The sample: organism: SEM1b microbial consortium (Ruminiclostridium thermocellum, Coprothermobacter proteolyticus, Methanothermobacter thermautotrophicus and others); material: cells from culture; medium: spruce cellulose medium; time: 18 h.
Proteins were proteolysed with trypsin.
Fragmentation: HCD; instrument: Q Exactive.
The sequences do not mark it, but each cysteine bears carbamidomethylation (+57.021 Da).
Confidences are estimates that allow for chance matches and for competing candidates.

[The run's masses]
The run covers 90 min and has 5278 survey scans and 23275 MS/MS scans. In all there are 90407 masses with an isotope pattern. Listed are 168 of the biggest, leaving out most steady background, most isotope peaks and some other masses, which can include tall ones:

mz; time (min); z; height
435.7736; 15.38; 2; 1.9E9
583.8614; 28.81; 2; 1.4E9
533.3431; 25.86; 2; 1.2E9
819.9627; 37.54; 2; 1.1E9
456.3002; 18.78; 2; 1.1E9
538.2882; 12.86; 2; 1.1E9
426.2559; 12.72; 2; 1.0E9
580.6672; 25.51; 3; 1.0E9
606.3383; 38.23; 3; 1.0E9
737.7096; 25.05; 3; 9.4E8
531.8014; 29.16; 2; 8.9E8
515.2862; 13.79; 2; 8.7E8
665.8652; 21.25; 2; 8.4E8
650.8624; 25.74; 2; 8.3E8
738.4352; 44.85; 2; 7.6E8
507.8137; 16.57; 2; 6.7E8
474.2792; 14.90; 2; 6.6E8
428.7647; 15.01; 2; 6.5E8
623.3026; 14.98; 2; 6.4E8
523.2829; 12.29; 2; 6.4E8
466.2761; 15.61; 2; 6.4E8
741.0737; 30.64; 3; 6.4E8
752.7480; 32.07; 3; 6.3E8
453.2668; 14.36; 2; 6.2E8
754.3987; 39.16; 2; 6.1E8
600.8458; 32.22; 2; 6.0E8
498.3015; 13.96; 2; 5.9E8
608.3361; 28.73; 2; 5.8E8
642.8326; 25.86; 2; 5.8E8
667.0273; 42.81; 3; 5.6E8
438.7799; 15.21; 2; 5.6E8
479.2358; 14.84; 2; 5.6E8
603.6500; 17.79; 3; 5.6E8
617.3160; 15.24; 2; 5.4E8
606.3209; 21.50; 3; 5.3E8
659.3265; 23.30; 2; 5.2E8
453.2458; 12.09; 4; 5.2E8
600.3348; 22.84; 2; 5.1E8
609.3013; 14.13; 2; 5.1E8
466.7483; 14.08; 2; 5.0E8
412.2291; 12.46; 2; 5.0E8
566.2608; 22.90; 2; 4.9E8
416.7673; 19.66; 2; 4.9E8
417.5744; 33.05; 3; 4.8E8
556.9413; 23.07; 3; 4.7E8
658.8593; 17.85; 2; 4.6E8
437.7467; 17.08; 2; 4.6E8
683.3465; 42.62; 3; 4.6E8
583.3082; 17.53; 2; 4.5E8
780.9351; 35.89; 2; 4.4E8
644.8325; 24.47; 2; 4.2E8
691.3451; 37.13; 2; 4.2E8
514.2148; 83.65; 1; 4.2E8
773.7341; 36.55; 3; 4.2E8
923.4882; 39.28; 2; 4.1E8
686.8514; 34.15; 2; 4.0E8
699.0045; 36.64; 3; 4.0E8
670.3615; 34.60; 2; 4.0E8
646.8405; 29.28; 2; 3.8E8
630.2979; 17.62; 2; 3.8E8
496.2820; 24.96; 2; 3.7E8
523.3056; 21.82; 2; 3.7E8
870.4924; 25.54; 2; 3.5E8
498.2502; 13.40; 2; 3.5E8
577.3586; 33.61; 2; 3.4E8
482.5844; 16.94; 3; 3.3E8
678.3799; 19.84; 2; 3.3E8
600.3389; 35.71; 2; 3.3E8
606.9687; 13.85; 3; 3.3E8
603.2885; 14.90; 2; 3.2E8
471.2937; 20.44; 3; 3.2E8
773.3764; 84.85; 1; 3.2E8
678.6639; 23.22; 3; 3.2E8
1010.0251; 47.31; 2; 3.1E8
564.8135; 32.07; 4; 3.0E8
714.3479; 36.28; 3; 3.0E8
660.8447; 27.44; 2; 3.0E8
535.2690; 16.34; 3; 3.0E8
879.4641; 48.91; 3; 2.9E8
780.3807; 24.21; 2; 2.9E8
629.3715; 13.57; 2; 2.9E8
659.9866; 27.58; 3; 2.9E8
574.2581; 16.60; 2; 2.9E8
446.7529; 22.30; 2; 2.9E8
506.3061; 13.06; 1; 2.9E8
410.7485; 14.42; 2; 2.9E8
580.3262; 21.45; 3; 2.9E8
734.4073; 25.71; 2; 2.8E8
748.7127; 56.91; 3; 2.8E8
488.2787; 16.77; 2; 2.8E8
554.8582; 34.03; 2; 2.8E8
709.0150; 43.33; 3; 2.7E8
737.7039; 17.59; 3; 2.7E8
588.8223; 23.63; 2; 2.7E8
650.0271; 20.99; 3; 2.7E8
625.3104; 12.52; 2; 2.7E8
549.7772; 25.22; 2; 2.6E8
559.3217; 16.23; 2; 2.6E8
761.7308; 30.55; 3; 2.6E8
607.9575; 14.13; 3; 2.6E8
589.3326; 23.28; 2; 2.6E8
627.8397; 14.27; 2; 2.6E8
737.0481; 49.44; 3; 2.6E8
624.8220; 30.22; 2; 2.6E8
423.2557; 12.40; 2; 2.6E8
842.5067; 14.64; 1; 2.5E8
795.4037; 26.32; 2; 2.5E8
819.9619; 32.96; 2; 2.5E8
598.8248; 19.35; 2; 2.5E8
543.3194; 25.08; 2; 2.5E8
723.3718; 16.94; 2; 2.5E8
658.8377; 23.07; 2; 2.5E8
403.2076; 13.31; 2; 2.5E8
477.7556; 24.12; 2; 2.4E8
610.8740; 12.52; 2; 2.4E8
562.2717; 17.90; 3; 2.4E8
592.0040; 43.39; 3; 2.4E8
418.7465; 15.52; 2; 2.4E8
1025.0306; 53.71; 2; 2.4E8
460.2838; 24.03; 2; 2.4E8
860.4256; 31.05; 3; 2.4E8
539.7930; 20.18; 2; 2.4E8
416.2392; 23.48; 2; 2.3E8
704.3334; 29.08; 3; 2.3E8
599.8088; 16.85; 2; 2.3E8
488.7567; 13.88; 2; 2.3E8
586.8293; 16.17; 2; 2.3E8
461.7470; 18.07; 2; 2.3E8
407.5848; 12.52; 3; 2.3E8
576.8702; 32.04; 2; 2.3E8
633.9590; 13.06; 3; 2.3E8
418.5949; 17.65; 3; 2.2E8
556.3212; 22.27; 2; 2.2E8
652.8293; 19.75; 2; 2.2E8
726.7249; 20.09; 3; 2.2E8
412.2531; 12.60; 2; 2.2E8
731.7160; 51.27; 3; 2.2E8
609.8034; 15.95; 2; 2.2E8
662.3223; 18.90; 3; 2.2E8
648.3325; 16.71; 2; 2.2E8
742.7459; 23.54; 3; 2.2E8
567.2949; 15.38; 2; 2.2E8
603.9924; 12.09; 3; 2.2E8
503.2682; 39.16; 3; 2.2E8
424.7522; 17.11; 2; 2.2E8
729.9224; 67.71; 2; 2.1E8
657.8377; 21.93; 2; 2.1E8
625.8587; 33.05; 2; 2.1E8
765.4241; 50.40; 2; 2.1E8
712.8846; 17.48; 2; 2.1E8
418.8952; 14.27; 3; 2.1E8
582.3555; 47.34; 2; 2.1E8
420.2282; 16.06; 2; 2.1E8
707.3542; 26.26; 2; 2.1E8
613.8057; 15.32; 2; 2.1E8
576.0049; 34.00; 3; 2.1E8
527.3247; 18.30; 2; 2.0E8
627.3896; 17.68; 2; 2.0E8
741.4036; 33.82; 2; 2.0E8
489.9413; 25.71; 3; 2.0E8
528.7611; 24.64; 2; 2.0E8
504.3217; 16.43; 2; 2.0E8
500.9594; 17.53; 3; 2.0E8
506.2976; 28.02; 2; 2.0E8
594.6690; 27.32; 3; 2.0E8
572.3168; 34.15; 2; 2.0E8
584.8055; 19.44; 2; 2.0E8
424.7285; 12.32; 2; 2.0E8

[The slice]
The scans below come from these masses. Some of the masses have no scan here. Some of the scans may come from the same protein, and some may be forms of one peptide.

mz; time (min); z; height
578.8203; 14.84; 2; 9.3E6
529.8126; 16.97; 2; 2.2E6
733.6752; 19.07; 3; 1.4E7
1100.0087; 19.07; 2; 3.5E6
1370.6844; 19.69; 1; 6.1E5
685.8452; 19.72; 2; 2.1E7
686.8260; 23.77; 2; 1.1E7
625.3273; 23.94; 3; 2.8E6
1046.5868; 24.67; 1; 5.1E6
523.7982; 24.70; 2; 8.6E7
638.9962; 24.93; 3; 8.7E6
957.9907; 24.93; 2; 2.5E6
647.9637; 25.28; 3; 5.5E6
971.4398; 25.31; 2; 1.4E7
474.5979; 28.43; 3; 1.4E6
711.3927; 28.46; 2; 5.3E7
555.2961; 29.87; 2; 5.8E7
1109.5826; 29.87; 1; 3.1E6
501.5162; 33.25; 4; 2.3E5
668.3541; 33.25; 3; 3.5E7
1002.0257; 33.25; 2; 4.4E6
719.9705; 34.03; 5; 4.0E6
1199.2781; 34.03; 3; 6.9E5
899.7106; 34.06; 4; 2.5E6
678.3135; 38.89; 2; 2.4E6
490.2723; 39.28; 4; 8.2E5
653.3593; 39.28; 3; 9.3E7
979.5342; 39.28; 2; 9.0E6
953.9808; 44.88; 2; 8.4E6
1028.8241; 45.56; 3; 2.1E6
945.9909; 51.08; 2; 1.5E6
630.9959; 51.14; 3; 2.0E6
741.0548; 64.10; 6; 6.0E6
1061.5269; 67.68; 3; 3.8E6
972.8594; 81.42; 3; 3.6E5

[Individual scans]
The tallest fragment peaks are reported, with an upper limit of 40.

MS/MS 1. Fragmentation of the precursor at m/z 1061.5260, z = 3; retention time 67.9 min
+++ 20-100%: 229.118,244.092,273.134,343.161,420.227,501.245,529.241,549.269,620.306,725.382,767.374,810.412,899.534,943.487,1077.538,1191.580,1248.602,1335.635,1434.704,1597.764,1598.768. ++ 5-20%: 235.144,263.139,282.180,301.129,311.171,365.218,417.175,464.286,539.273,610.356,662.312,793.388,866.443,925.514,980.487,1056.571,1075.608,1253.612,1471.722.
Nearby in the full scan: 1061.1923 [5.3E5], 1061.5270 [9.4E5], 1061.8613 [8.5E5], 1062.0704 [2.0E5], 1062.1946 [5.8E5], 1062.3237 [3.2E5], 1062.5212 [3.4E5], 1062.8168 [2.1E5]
Leading candidate: unidentified

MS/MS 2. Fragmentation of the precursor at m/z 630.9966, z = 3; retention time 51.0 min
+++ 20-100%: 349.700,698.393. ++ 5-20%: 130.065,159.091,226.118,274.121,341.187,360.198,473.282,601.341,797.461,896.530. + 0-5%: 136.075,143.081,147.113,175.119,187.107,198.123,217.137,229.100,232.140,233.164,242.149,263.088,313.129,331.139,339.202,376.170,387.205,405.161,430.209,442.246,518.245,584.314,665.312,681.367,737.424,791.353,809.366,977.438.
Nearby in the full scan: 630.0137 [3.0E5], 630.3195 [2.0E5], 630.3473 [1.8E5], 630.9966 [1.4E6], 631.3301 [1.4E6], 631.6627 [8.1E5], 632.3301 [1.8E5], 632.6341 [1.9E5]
Leading candidate: AAMMLFGSWVVPQIQGR - 99%
Source protein: Extracellular solute-binding protein family 1 (Cst_c04690, L7VLV4, Thermoclostridium stercorarium)
Fragment ions: b2 143.081 | imm. W 159.091 | y1 175.119 | int(PQ-CO) 198.123 | int(PQ) 226.118 | y2 232.140 | int(QI) 242.149 | int(MM) 263.088 | b3 274.121 | int(GSW-H2O) 313.129 | int(GSW) 331.139 | int(PQI) 339.202 | y6-NH3²⁺ 341.187 | y6²⁺ 349.700 | y3 360.198 | int(MML) 376.170 | b4 405.161 | int(GSWV) 430.209 | y4 473.282 | b5 518.245 | y5-NH3 584.314 | y5 601.341 | b6 665.312 | y6-NH3 681.367 | y6 698.393 | b8-H2O 791.353 | y7 797.461 | b8 809.366 | y8 896.530 | b9-H2O 977.438

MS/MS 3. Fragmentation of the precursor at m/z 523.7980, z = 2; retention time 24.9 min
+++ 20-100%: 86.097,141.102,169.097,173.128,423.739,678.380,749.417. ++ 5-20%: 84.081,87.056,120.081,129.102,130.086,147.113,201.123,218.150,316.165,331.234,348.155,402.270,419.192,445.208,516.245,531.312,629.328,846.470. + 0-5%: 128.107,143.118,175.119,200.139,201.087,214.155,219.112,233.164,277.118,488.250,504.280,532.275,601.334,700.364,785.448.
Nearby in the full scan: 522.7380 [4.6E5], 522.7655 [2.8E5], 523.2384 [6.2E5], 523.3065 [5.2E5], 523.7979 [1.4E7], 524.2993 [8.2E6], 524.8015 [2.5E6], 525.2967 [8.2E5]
Leading candidate: SLPAFEALAK - 99%
Source protein: Aminotransferase (Cthe_0580, A3DCY7, Acetivibrio thermocellus)
Fragment ions: imm. K-NH3 84.081 | imm. L/I 86.097 | imm. F 120.081 | y1-H2O 129.102 | y1-NH3 130.086 | int(PA-CO) 141.102 | y1 147.113 | int(PA) 169.097 | a2 173.128 | y2-H2O 200.139 | int(EA) 201.087 | b2 201.123 | y2 218.150 | int(AF) 219.112 | int(FE) 277.118 | int(PAF) 316.165 | y3 331.234 | int(AFE) 348.155 | y4 402.270 | int(AFEA) 419.192 | y8²⁺ 423.739 | int(PAFE) 445.208 | int(PAFEA) 516.245 | y5 531.312 | int(PAFEAL) 629.328 | y6 678.380 | y7 749.417 | y8 846.470

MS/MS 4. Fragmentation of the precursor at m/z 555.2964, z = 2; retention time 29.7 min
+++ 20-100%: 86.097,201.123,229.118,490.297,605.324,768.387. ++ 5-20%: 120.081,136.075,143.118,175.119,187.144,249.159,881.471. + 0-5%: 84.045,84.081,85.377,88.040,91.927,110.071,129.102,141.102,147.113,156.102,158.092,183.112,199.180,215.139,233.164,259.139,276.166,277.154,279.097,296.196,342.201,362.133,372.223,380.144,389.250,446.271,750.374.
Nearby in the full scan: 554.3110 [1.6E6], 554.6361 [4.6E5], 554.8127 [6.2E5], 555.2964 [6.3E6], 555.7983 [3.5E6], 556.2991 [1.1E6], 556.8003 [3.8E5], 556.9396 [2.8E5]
Leading candidate: DLIYDTLTR - 99%
Source protein: Aminotransferase (Cthe_0580, A3DCY7, Acetivibrio thermocellus)
Fragment ions: imm. L/I 86.097 | a1 88.040 | imm. Y 136.075 | y1-NH3 158.092 | y1 175.119 | int(TL-CO) 187.144 | a2 201.123 | int(TL) 215.139 | b2 229.118 | int(IY-CO) 249.159 | y2-NH3 259.139 | y2 276.166 | int(IY) 277.154 | int(YD) 279.097 | b3 342.201 | int(YDT-H2O) 362.133 | y3-NH3 372.223 | int(YDT) 380.144 | y3 389.250 | y4 490.297 | y5 605.324 | y6-H2O 750.374 | y6 768.387 | y7 881.471

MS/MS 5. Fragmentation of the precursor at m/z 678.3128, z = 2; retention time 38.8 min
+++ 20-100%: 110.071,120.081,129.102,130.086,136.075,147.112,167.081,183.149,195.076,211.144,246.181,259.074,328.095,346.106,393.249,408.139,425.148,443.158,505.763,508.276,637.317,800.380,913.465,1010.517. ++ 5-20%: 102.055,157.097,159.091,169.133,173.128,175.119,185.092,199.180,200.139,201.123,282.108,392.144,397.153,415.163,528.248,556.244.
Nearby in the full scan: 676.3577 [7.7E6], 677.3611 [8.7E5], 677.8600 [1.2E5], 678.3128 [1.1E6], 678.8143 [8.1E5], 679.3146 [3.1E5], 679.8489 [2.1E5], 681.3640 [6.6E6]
Leading candidate: [-17.0265]-QM[+15.9949]SPLYEDFVK - 99%
Source protein: Cysteine desulfurase IscS (iscS1, L7VQR6, Thermoclostridium stercorarium)
Fragment ions: imm. E 102.055 | imm. F 120.081 | y1-H2O 129.102 | y1-NH3 130.086 | imm. Y 136.075 | y1 147.112 | int(SP-CO) 157.097 | int(SP-H2O) 167.081 | int(PL-CO) 183.149 | int(SP) 185.092 | b2-CH4SO 195.076 | int(PL) 211.144 | y2 246.181 | b2 259.074 | b3-CH4SO 282.108 | b3-H2O 328.095 | b3 346.106 | int(EDF) 392.144 | y3 393.249 | int(YED) 408.139 | a4 415.163 | b4-H2O 425.148 | b4 443.158 | y8²⁺ 505.763 | y4 508.276 | a5 528.248 | b5 556.244 | y5 637.317 | y6 800.380 | y7 913.465 | y8 1010.517

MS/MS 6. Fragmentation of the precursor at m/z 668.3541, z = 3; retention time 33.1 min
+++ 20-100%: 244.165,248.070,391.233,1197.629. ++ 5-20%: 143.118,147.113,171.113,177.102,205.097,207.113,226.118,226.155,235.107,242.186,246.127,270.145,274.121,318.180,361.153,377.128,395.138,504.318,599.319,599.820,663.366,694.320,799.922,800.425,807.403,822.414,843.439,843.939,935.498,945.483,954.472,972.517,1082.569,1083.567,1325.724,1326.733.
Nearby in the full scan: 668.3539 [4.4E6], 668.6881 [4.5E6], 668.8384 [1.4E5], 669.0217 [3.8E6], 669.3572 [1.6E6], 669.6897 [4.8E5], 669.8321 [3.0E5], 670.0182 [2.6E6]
Leading candidate: LGFSCIKPQGTFYIFPK - 99%
Source protein: Aminotransferase (Cthe_0580, A3DCY7, Acetivibrio thermocellus)
Fragment ions: a2 143.118 | y1 147.113 | b2 171.113 | int(GF-CO) 177.102 | int(GF) 205.097 | int(FS-CO) 207.113 | int(PQ) 226.118 | y2-H2O 226.155 | int(FS) 235.107 | int(IK) 242.186 | y2 244.165 | int(CI-CO) 246.127 | int(SC) 248.070 | int(CI) 274.121 | b3 318.180 | int(SCI) 361.153 | int(FSC-H2O) 377.128 | y3 391.233 | int(FSC) 395.138 | y4 504.318 | y10²⁺ 599.319 | y10²⁺ iso1 599.820 | y11²⁺ 663.366 | int(PQGTFY) 694.320 | y13²⁺ 799.922 | y13²⁺ iso1 800.425 | y14²⁺ 843.439 | y14²⁺ iso1 843.939 | y16²⁺ 945.483 | y8 972.517 | y9-H2O 1082.569 | y9-H2O iso1 1083.567 | y10 1197.629 | y11 1325.724 | y11 iso1 1326.733

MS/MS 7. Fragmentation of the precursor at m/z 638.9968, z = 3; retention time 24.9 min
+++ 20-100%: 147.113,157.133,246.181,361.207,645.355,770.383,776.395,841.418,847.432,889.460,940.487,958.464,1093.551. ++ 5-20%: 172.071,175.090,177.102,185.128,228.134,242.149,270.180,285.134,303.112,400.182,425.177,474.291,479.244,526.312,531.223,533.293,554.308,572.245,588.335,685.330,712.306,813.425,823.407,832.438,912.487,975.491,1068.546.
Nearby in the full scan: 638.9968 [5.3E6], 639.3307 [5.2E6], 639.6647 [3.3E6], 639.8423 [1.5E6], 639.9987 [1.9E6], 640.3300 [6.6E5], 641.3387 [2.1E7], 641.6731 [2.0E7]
Leading candidate: GVIFHTDAVQAMGNLDVK - 99%
Source protein: Cysteine desulfurase IscS (iscS1, L7VQR6, Thermoclostridium stercorarium)
Fragment ions: y1 147.113 | int(GN) 172.071 | int(VQ) 228.134 | y2 246.181 | b3 270.180 | int(FH) 285.134 | int(MGN) 303.112 | y3 361.207 | int(GNLD) 400.182 | int(HTDA) 425.177 | y4 474.291 | y9-H2O²⁺ 479.244 | a5 526.312 | b5 554.308 | y5 588.335 | y6 645.355 | b7 770.383 | y7 776.395 | a8 813.425 | y15²⁺ 823.407 | b8 841.418 | y8 847.432 | a9 912.487 | b9 940.487 | y9-NH3 958.464 | y9 975.491 | b10 1068.546

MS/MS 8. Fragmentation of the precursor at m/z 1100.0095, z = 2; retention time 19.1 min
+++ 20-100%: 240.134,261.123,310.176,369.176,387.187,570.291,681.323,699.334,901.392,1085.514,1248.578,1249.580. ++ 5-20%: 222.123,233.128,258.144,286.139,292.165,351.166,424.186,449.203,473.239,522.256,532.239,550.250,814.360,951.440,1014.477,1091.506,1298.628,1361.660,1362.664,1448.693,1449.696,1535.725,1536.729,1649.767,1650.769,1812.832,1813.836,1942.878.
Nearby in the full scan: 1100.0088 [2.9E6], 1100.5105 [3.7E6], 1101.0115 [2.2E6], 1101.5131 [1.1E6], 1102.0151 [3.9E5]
Leading candidate: EKEYNSSIYAISDEPYYK - 99%
Source protein: Aminotransferase (Cthe_0580, A3DCY7, Acetivibrio thermocellus)
Fragment ions: int(PY-CO) 233.128 | b2-H2O 240.134 | b2 258.144 | int(PY) 261.123 | y2-H2O 292.165 | y2 310.176 | b3-H2O 369.176 | b3 387.187 | int(PYY) 424.186 | y3 473.239 | a4 522.256 | b4-H2O 532.239 | b4 550.250 | y4 570.291 | y5 699.334 | y6 814.360 | y7 901.392 | b8 951.440 | y8 1014.477 | y9 1085.514 | y10 1248.578 | y10 iso1 1249.580 | b11 1298.628 | y11 1361.660 | y11 iso1 1362.664 | y12 1448.693 | y12 iso1 1449.696 | y13 1535.725 | y13 iso1 1536.729 | y14 1649.767 | y14 iso1 1650.769 | y15 1812.832 | y15 iso1 1813.836

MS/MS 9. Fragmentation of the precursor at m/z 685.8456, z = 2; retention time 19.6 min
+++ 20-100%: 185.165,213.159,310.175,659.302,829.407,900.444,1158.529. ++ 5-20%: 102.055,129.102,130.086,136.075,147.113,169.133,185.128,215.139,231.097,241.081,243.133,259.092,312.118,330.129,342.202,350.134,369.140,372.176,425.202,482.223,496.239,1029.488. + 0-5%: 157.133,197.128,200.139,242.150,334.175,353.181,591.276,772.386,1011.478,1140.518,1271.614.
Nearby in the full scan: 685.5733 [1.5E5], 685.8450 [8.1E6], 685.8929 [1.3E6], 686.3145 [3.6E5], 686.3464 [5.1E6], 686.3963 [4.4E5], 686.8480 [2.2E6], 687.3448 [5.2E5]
Leading candidate: VLEEAGLYADYK - 99%
Source protein: Extracellular solute-binding protein family 1 (Cst_c04690, L7VLV4, Thermoclostridium stercorarium)
Fragment ions: imm. E 102.055 | y1-H2O 129.102 | y1-NH3 130.086 | imm. Y 136.075 | y1 147.113 | a2 185.165 | b2 213.159 | int(LE-CO) 215.139 | int(EE-CO) 231.097 | int(EE-H2O) 241.081 | int(AGL) 242.150 | int(LE) 243.133 | int(EE) 259.092 | y2 310.175 | int(EEA-H2O) 312.118 | int(EEA) 330.129 | int(GLY) 334.175 | b3 342.202 | int(YAD) 350.134 | int(LEE) 372.176 | y3 425.202 | y4 496.239 | y5 659.302 | y6 772.386 | y7 829.407 | y8 900.444 | y9-H2O 1011.478 | y9 1029.488 | y10-H2O 1140.518 | y10 1158.529 | y11 1271.614

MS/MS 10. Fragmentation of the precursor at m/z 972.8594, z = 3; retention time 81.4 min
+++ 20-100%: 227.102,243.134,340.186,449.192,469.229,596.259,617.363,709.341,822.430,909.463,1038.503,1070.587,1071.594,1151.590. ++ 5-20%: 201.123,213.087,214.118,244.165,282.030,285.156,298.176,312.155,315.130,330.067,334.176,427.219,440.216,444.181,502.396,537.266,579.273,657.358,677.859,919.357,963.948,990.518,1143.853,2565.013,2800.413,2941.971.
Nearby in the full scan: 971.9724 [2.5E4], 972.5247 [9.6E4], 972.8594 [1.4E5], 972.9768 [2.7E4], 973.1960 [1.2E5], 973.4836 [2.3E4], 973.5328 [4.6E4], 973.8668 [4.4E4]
Leading candidate: IGYIAVNPEIPELELILESLIFCNR selected as M+1 - 90%
Source protein: Aminotransferase (Cthe_0580, A3DCY7, Acetivibrio thermocellus)
Fragment ions: int(SL) 201.123 | int(VN) 214.118 | int(PE) 227.102 | int(EI) 243.134 | int(AVN) 285.156 | b3 334.176 | int(PEI) 340.186 | int(VNPE) 440.216 | y3 449.192 | int(EIPE) 469.229 | y4 596.259 | b6 617.363 | y5 709.341 | y6 822.430 | y7 909.463 | y8 1038.503 | b10 1070.587 | b10 iso1 1071.594 | y9 1151.590

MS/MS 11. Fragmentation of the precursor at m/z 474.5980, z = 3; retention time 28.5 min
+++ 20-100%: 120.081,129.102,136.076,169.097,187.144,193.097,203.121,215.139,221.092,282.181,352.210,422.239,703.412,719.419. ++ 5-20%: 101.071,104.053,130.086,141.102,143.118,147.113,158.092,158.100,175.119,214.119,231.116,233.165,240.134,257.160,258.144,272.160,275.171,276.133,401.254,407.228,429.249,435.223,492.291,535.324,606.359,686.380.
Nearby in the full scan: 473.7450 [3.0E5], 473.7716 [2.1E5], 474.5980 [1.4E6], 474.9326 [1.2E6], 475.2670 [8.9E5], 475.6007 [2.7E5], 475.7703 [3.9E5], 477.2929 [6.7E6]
Leading candidate: TLGYVNAPALFQK - 99%
Source protein: Aminotransferase (Cthe_0580, A3DCY7, Acetivibrio thermocellus)
Fragment ions: imm. Q 101.071 | imm. F 120.081 | y1-H2O 129.102 | y1-NH3 130.086 | imm. Y 136.076 | int(AP-CO) 141.102 | y1 147.113 | int(AP) 169.097 | a2 187.144 | int(GY-CO) 193.097 | int(VN) 214.119 | b2 215.139 | int(GY) 221.092 | int(APA) 240.134 | y2-H2O 257.160 | y2-NH3 258.144 | b3 272.160 | y2 275.171 | int(FQ) 276.133 | int(PAL) 282.181 | y6²⁺ 352.210 | a4 407.228 | y3 422.239 | int(PALF) 429.249 | b4 435.223 | y4 535.324 | y5 606.359 | y6-NH3 686.380 | y6 703.412

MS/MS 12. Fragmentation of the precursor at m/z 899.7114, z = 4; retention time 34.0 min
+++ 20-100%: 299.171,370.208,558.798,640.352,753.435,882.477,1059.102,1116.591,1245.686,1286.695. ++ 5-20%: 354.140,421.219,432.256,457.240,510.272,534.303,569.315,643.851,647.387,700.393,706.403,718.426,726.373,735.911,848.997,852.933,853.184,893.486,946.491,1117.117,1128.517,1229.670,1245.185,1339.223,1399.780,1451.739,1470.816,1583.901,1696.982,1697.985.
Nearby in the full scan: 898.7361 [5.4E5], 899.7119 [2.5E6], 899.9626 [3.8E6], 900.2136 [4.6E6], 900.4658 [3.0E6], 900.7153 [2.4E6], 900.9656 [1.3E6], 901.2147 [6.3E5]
Leading candidate: GIQASSGSACTSGSLDPSHVLLAIGLPHEIAHGSLR - 99%
Source protein: Cysteine desulfurase IscS (iscS1, L7VQR6, Thermoclostridium stercorarium)
Fragment ions: b3 299.171 | b4 370.208 | int(PSHV) 421.219 | y4 432.256 | b5 457.240 | y9²⁺ 510.272 | int(PSHVL) 534.303 | y10²⁺ 558.798 | y5 569.315 | y6 640.352 | y12²⁺ 643.851 | int(PSHVLL) 647.387 | y13²⁺ 700.393 | y20³⁺ 706.403 | y14²⁺ 735.911 | y7 753.435 | y16²⁺ 848.997 | y8 882.477 | y27³⁺ 946.491 | y20²⁺ 1059.102 | y10 1116.591 | y11 1229.670 | y24²⁺ 1245.185 | y24²⁺ iso1 1245.686 | y12 1286.695 | y26²⁺ 1339.223 | y13 1399.780 | y14 1470.816 | y15 1583.901 | y16 1696.982 | y16 iso1 1697.985

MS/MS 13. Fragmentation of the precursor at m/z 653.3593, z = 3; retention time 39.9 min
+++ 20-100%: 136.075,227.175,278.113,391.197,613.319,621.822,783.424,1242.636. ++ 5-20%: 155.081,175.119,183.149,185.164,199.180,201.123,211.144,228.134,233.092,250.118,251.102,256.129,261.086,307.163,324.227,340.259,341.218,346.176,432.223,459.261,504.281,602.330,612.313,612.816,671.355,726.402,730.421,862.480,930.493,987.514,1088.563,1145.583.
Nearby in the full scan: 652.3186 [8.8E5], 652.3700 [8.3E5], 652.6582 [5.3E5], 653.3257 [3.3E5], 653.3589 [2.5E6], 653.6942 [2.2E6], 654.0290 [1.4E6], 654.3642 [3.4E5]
Leading candidate: YNILLVPGTGFGLPGHFR - 99%
Source protein: Aminotransferase (Cthe_0580, A3DCY7, Acetivibrio thermocellus)
Fragment ions: imm. Y 136.075 | int(PG) 155.081 | y1 175.119 | int(LP-CO) 183.149 | int(IL-CO) 199.180 | int(LP) 211.144 | int(IL) 227.175 | int(NI) 228.134 | a2 250.118 | int(PGT) 256.129 | b2-NH3 261.086 | b2 278.113 | y5²⁺ 307.163 | int(ILL) 340.259 | int(NIL) 341.218 | b3 391.197 | b4 504.281 | y12-H2O²⁺ 612.816 | y5 613.319 | y12²⁺ 621.822 | y13²⁺ 671.355 | y6 726.402 | y7 783.424 | y8 930.493 | y9 987.514 | y10 1088.563 | y11 1145.583 | y12 1242.636

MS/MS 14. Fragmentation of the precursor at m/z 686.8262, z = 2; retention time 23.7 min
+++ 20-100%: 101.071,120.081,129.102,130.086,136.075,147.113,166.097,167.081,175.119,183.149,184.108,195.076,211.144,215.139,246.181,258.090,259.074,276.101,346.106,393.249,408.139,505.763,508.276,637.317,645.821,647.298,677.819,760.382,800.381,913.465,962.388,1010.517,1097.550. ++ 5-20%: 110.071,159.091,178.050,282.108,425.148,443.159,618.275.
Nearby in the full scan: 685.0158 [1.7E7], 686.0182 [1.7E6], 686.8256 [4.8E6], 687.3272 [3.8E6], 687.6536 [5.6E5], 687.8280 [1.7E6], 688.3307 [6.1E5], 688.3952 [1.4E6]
Relative to scan 5, the neutral mass is about 17.03 Da heavier. The peaks in common include that scan's y2, y3, y4, y5, y6, y7, y8 and y8²⁺. Shifted by that mass: that scan's b2 to 276.101.
Leading candidate: QM[+15.9949]SPLYEDFVK - 99%
Source protein: Cysteine desulfurase IscS (iscS1, L7VQR6, Thermoclostridium stercorarium)
Fragment ions: a1 101.071 | imm. F 120.081 | y1-H2O 129.102 | y1-NH3 130.086 | imm. Y 136.075 | y1 147.113 | int(PL-CO) 183.149 | int(PL) 211.144 | y2 246.181 | b2-H2O 258.090 | b2-NH3 259.074 | b2 276.101 | b3-NH3 346.106 | y3 393.249 | int(YED) 408.139 | b4-NH3 443.159 | y8²⁺ 505.763 | y4 508.276 | int(PLYED) 618.275 | y5 637.317 | precursor-H2O²⁺ 677.819 | y6 800.381 | y7 913.465 | b8-H2O 962.388 | y8 1010.517 | y9 1097.550

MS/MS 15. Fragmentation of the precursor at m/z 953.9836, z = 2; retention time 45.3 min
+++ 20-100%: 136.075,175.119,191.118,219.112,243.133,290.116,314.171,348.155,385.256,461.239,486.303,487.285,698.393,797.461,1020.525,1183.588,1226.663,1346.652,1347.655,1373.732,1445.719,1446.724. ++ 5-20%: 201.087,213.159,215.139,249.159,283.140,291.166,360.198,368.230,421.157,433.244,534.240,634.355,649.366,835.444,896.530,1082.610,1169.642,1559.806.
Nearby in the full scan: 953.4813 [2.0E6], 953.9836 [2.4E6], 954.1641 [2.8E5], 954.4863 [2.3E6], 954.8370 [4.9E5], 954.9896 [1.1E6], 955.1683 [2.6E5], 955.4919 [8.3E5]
Relative to scan 2, the neutral mass is about 15.98 Da heavier. Recurring here: that scan's y1, y3, y6, y7 and y8. Shifted by that mass: that scan's b4 to 421.157, b5 to 534.240.
Leading candidate: AAM[+15.9949]MLFGSWVVPQIQGR - 95%
Source protein: Extracellular solute-binding protein family 1 (Cst_c04690, L7VLV4, Thermoclostridium stercorarium)
Fragment ions: y1 175.119 | b3 290.116 | y3 360.198 | b4 421.157 | b5 534.240 | y6 698.393 | y7 797.461 | y8 896.530 | y9 1082.610 | y10 1169.642 | y11 1226.663 | y12 1373.732
Probable co-eluting peptide: FAELVYYGQWYTPLR [z=2] - b2 219.112 | b3 348.155 | y3 385.256 | b4 461.239 | y4 486.303 | y5 649.366 | y6 835.444 | y8 1020.525 | y9 1183.588 | y10 1346.652 | y11 1445.719

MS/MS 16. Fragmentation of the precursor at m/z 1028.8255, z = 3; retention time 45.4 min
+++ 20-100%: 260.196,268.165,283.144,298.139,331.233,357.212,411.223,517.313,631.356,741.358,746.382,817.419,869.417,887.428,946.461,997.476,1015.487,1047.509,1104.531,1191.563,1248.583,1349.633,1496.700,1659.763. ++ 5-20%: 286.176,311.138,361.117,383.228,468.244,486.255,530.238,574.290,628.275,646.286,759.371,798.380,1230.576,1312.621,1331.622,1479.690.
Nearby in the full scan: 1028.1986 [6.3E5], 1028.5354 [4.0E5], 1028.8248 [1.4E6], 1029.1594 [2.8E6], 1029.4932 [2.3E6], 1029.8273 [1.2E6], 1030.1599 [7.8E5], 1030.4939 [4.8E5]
Leading candidate: GVIAECLGAQPSEIYFTGSGTEADNWAIK - 99%
Source protein: Cysteine desulfurase IscS (iscS1, L7VQR6, Thermoclostridium stercorarium)
Fragment ions: y2 260.196 | int(YF-CO) 283.144 | int(YF) 311.138 | y3 331.233 | int(AEC) 361.117 | y4 517.313 | y5 631.356 | y6 746.382 | y7 817.419 | y8 946.461 | y9 1047.509 | y10 1104.531 | y11 1191.563 | y12-H2O 1230.576 | y12 1248.583 | b13 1312.621 | y13-H2O 1331.622 | y13 1349.633 | y14 1496.700 | y15 1659.763

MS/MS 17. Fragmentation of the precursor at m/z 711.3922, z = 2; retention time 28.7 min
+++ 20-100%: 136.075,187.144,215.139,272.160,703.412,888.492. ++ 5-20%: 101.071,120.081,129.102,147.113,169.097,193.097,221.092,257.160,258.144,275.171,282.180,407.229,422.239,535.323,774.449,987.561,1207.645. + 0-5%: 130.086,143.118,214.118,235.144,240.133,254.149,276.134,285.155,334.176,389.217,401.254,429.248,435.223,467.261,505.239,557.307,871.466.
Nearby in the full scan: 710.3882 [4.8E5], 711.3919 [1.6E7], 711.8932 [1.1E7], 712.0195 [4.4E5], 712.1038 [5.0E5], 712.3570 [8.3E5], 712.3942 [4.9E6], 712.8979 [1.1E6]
The same neutral mass as scan 11, in a different charge state and at about the same time. Shared peaks include scan 11's b2, b3, b4, y1, y2, y3, y4 and y6.
Leading candidate: TLGYVNAPALFQK - 99%
Source protein: Aminotransferase (Cthe_0580, A3DCY7, Acetivibrio thermocellus)
Fragment ions: imm. Q 101.071 | imm. F 120.081 | y1-H2O 129.102 | y1-NH3 130.086 | imm. Y 136.075 | y1 147.113 | int(AP) 169.097 | a2 187.144 | int(GY-CO) 193.097 | int(VN) 214.118 | b2 215.139 | int(GY) 221.092 | int(APA) 240.133 | b3-H2O 254.149 | y2-H2O 257.160 | y2-NH3 258.144 | b3 272.160 | y2 275.171 | int(FQ) 276.134 | int(PAL) 282.180 | int(VNA) 285.155 | int(LGY) 334.176 | int(LFQ) 389.217 | a4 407.229 | y3 422.239 | int(PALF) 429.248 | b4 435.223 | y4 535.323 | int(PALFQ) 557.307 | y6 703.412 | y7 774.449 | y8-NH3 871.466 | y8 888.492 | y9 987.561 | y11 1207.645

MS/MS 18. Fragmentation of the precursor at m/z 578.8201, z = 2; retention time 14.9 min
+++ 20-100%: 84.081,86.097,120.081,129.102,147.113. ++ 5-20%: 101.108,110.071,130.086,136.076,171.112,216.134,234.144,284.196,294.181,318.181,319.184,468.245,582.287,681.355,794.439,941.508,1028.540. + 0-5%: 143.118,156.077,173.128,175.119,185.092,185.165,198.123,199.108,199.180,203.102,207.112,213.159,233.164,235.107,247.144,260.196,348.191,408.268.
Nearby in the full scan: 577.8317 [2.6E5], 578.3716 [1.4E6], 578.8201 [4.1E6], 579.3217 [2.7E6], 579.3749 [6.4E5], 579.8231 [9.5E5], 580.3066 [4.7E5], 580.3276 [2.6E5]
Leading candidate: KSFIVNSFSK - 99%
Source protein: Aminotransferase (Cthe_0580, A3DCY7, Acetivibrio thermocellus)
Fragment ions: imm. K-NH3 84.081 | imm. L/I 86.097 | a1 101.108 | imm. F 120.081 | y1-H2O 129.102 | y1-NH3 130.086 | y1 147.113 | b2-H2O 198.123 | b2-NH3 199.108 | b2 216.134 | y2 234.144 | int(SFI) 348.191 | y4 468.245 | y5 582.287 | y6 681.355 | y7 794.439 | y8 941.508 | y9 1028.540

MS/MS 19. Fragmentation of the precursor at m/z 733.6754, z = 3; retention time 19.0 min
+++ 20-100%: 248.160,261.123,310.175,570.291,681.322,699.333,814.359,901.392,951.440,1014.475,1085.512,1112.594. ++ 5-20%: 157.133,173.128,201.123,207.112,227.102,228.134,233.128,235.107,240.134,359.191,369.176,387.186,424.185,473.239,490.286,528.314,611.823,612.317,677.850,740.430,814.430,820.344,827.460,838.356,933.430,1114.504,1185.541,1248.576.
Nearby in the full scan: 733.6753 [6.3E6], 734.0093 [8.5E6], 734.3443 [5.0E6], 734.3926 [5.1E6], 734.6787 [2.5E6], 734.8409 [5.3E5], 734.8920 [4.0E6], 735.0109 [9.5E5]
The same neutral mass as scan 8, in a different charge state and at about the same time. The peaks in common include that scan's y3, y4, y5, y6, y7, y8, y9 and y10.
Leading candidate: EKEYNSSIYAISDEPYYK - 99%
Source protein: Aminotransferase (Cthe_0580, A3DCY7, Acetivibrio thermocellus)
Fragment ions: int(SI-CO) 173.128 | int(SI) 201.123 | int(YA-CO) 207.112 | int(EP) 227.102 | int(PY-CO) 233.128 | int(YA) 235.107 | b2-H2O 240.134 | int(PY) 261.123 | y2 310.175 | a3 359.191 | b3-H2O 369.176 | b3 387.186 | int(PYY) 424.185 | y3 473.239 | y4 570.291 | y5 699.333 | y6 814.359 | b7-H2O 820.344 | b7 838.356 | y7 901.392 | b8-H2O 933.430 | b8 951.440 | y8 1014.475 | y9 1085.512 | b9 1114.504 | b10 1185.541 | y10 1248.576
Probable co-eluting peptide: INQGDLSHLIETK [z=2] - b2 228.134 | y2 248.160 | y4 490.286 | y6 740.430 | y7 827.460 | y10 1112.594

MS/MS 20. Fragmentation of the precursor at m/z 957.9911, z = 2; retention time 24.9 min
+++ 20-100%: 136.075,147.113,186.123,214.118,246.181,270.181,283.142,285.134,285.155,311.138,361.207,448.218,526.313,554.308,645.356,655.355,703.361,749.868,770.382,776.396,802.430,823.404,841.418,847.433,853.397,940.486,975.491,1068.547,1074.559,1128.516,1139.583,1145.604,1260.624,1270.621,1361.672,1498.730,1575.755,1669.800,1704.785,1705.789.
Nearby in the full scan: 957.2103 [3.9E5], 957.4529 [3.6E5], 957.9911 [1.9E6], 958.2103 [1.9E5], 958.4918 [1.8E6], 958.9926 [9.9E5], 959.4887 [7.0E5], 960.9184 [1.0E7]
Same neutral mass as scan 7, in a different charge state and at about the same time. The peaks in common include that scan's y1, y2, y3, y6, y7, y8, y9 and y15²⁺.
Leading candidate: GVIFHTDAVQAMGNLDVK - 99%
Source protein: Cysteine desulfurase IscS (iscS1, L7VQR6, Thermoclostridium stercorarium)
Fragment ions: y1 147.113 | y2 246.181 | b3 270.181 | int(FH) 285.134 | int(GNL) 285.155 | y3 361.207 | a5 526.313 | b5 554.308 | y6 645.356 | b6 655.355 | y14²⁺ 749.868 | b7 770.382 | y7 776.396 | y15²⁺ 823.404 | b8 841.418 | y8 847.433 | b9 940.486 | y9 975.491 | b10 1068.547 | y10 1074.559 | b11 1139.583 | y11 1145.604 | y12 1260.624 | b12 1270.621 | y13 1361.672 | y14 1498.730 | b16 1669.800

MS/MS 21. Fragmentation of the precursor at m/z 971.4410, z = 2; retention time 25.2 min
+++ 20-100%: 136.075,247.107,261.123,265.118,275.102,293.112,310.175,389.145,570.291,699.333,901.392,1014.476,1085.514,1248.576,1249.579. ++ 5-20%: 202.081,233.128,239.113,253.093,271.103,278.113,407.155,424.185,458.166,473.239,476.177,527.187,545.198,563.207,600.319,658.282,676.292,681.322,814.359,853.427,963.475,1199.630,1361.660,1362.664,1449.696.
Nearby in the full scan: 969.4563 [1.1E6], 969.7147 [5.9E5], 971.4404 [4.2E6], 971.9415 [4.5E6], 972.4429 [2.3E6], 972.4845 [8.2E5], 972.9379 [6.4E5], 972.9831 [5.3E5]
Compared with scan 19, the neutral mass is about 257.14 Da lighter. Shared peaks include that scan's y3, y4, y5, y6, y7, y8, y9 and y10.
Leading candidate: EYNSSIYAISDEPYYK - 99%
Source protein: Aminotransferase (Cthe_0580, A3DCY7, Acetivibrio thermocellus)
Fragment ions: imm. Y 136.075 | int(NS) 202.081 | int(PY-CO) 233.128 | int(PY) 261.123 | a2 265.118 | b2-H2O 275.102 | int(YN) 278.113 | b2 293.112 | y2 310.175 | b3-H2O 389.145 | b3 407.155 | int(PYY) 424.185 | y3 473.239 | b4-H2O 476.177 | b5-H2O 563.207 | y4 570.291 | b6-H2O 676.292 | y5 699.333 | y6 814.359 | y7 901.392 | y8 1014.476 | y9 1085.514 | y10 1248.576 | y10 iso1 1249.579 | y11 1361.660 | y11 iso1 1362.664

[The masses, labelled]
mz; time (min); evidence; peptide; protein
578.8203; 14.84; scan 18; KSFIVNSFSK; Aminotransferase (A3DCY7)
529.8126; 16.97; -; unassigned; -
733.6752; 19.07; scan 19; EKEYNSSIYAISDEPYYK; Aminotransferase (A3DCY7)
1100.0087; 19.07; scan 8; EKEYNSSIYAISDEPYYK; Aminotransferase (A3DCY7)
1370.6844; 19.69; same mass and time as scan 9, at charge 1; VLEEAGLYADYK; Extracellular solute-binding protein family 1 (L7VLV4)
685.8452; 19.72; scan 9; VLEEAGLYADYK; Extracellular solute-binding protein family 1 (L7VLV4)
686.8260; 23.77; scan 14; QM[+15.9949]SPLYEDFVK; iscS1
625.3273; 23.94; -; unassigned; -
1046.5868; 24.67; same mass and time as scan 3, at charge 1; SLPAFEALAK; Aminotransferase (A3DCY7)
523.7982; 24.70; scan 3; SLPAFEALAK; Aminotransferase (A3DCY7)
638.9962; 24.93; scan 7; GVIFHTDAVQAMGNLDVK; iscS1
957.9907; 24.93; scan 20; GVIFHTDAVQAMGNLDVK; iscS1
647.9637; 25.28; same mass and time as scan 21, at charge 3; EYNSSIYAISDEPYYK; Aminotransferase (A3DCY7)
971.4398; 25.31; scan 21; EYNSSIYAISDEPYYK; Aminotransferase (A3DCY7)
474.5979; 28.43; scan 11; TLGYVNAPALFQK; Aminotransferase (A3DCY7)
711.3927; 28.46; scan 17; TLGYVNAPALFQK; Aminotransferase (A3DCY7)
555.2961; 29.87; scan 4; DLIYDTLTR; Aminotransferase (A3DCY7)
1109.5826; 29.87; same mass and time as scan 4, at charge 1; DLIYDTLTR; Aminotransferase (A3DCY7)
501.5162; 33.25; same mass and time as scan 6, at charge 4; LGFSCIKPQGTFYIFPK; Aminotransferase (A3DCY7)
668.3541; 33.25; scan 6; LGFSCIKPQGTFYIFPK; Aminotransferase (A3DCY7)
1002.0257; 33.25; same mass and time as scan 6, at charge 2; LGFSCIKPQGTFYIFPK; Aminotransferase (A3DCY7)
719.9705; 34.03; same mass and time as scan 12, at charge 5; GIQASSGSACTSGSLDPSHVLLAIGLPHEIAHGSLR; iscS1
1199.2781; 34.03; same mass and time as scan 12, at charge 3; GIQASSGSACTSGSLDPSHVLLAIGLPHEIAHGSLR; iscS1
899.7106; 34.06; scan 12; GIQASSGSACTSGSLDPSHVLLAIGLPHEIAHGSLR; iscS1
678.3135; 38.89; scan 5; [-17.0265]-QM[+15.9949]SPLYEDFVK; iscS1
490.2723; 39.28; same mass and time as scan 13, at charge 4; YNILLVPGTGFGLPGHFR; Aminotransferase (A3DCY7)
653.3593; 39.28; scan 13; YNILLVPGTGFGLPGHFR; Aminotransferase (A3DCY7)
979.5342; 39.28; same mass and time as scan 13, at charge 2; YNILLVPGTGFGLPGHFR; Aminotransferase (A3DCY7)
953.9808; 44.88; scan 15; AAM[+15.9949]MLFGSWVVPQIQGR; Extracellular solute-binding protein family 1 (L7VLV4)
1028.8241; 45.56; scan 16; GVIAECLGAQPSEIYFTGSGTEADNWAIK; iscS1
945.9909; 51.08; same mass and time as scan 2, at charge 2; AAMMLFGSWVVPQIQGR; Extracellular solute-binding protein family 1 (L7VLV4)
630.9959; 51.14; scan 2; AAMMLFGSWVVPQIQGR; Extracellular solute-binding protein family 1 (L7VLV4)
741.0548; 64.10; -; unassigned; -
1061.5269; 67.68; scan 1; unassigned; -
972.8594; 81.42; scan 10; IGYIAVNPEIPELELILESLIFCNR selected as M+1; Aminotransferase (A3DCY7)

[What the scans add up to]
- Scans 2, 9 and 15: 2 peptides of Extracellular solute-binding protein family 1 (Cst_c04690, L7VLV4, Thermoclostridium stercorarium). These scans cover residues 296-312 and 420-431 of its 475 residues.
- Scans 3, 4, 6, 8, 10, 11, 13, 17, 18, 19 and 21: 9 peptides of Aminotransferase (Cthe_0580, A3DCY7, Acetivibrio thermocellus). These scans cover residues 202-219, 236-245, 254-291, 311-336, 352-369 and 382-391 of its 397 residues.
- Scans 5, 7, 12, 14, 16 and 20: 4 peptides of Cysteine desulfurase IscS (iscS1, L7VQR6, Thermoclostridium stercorarium). These scans cover residues 54-82, 172-189, 318-353 and 381-391 of its 396 residues.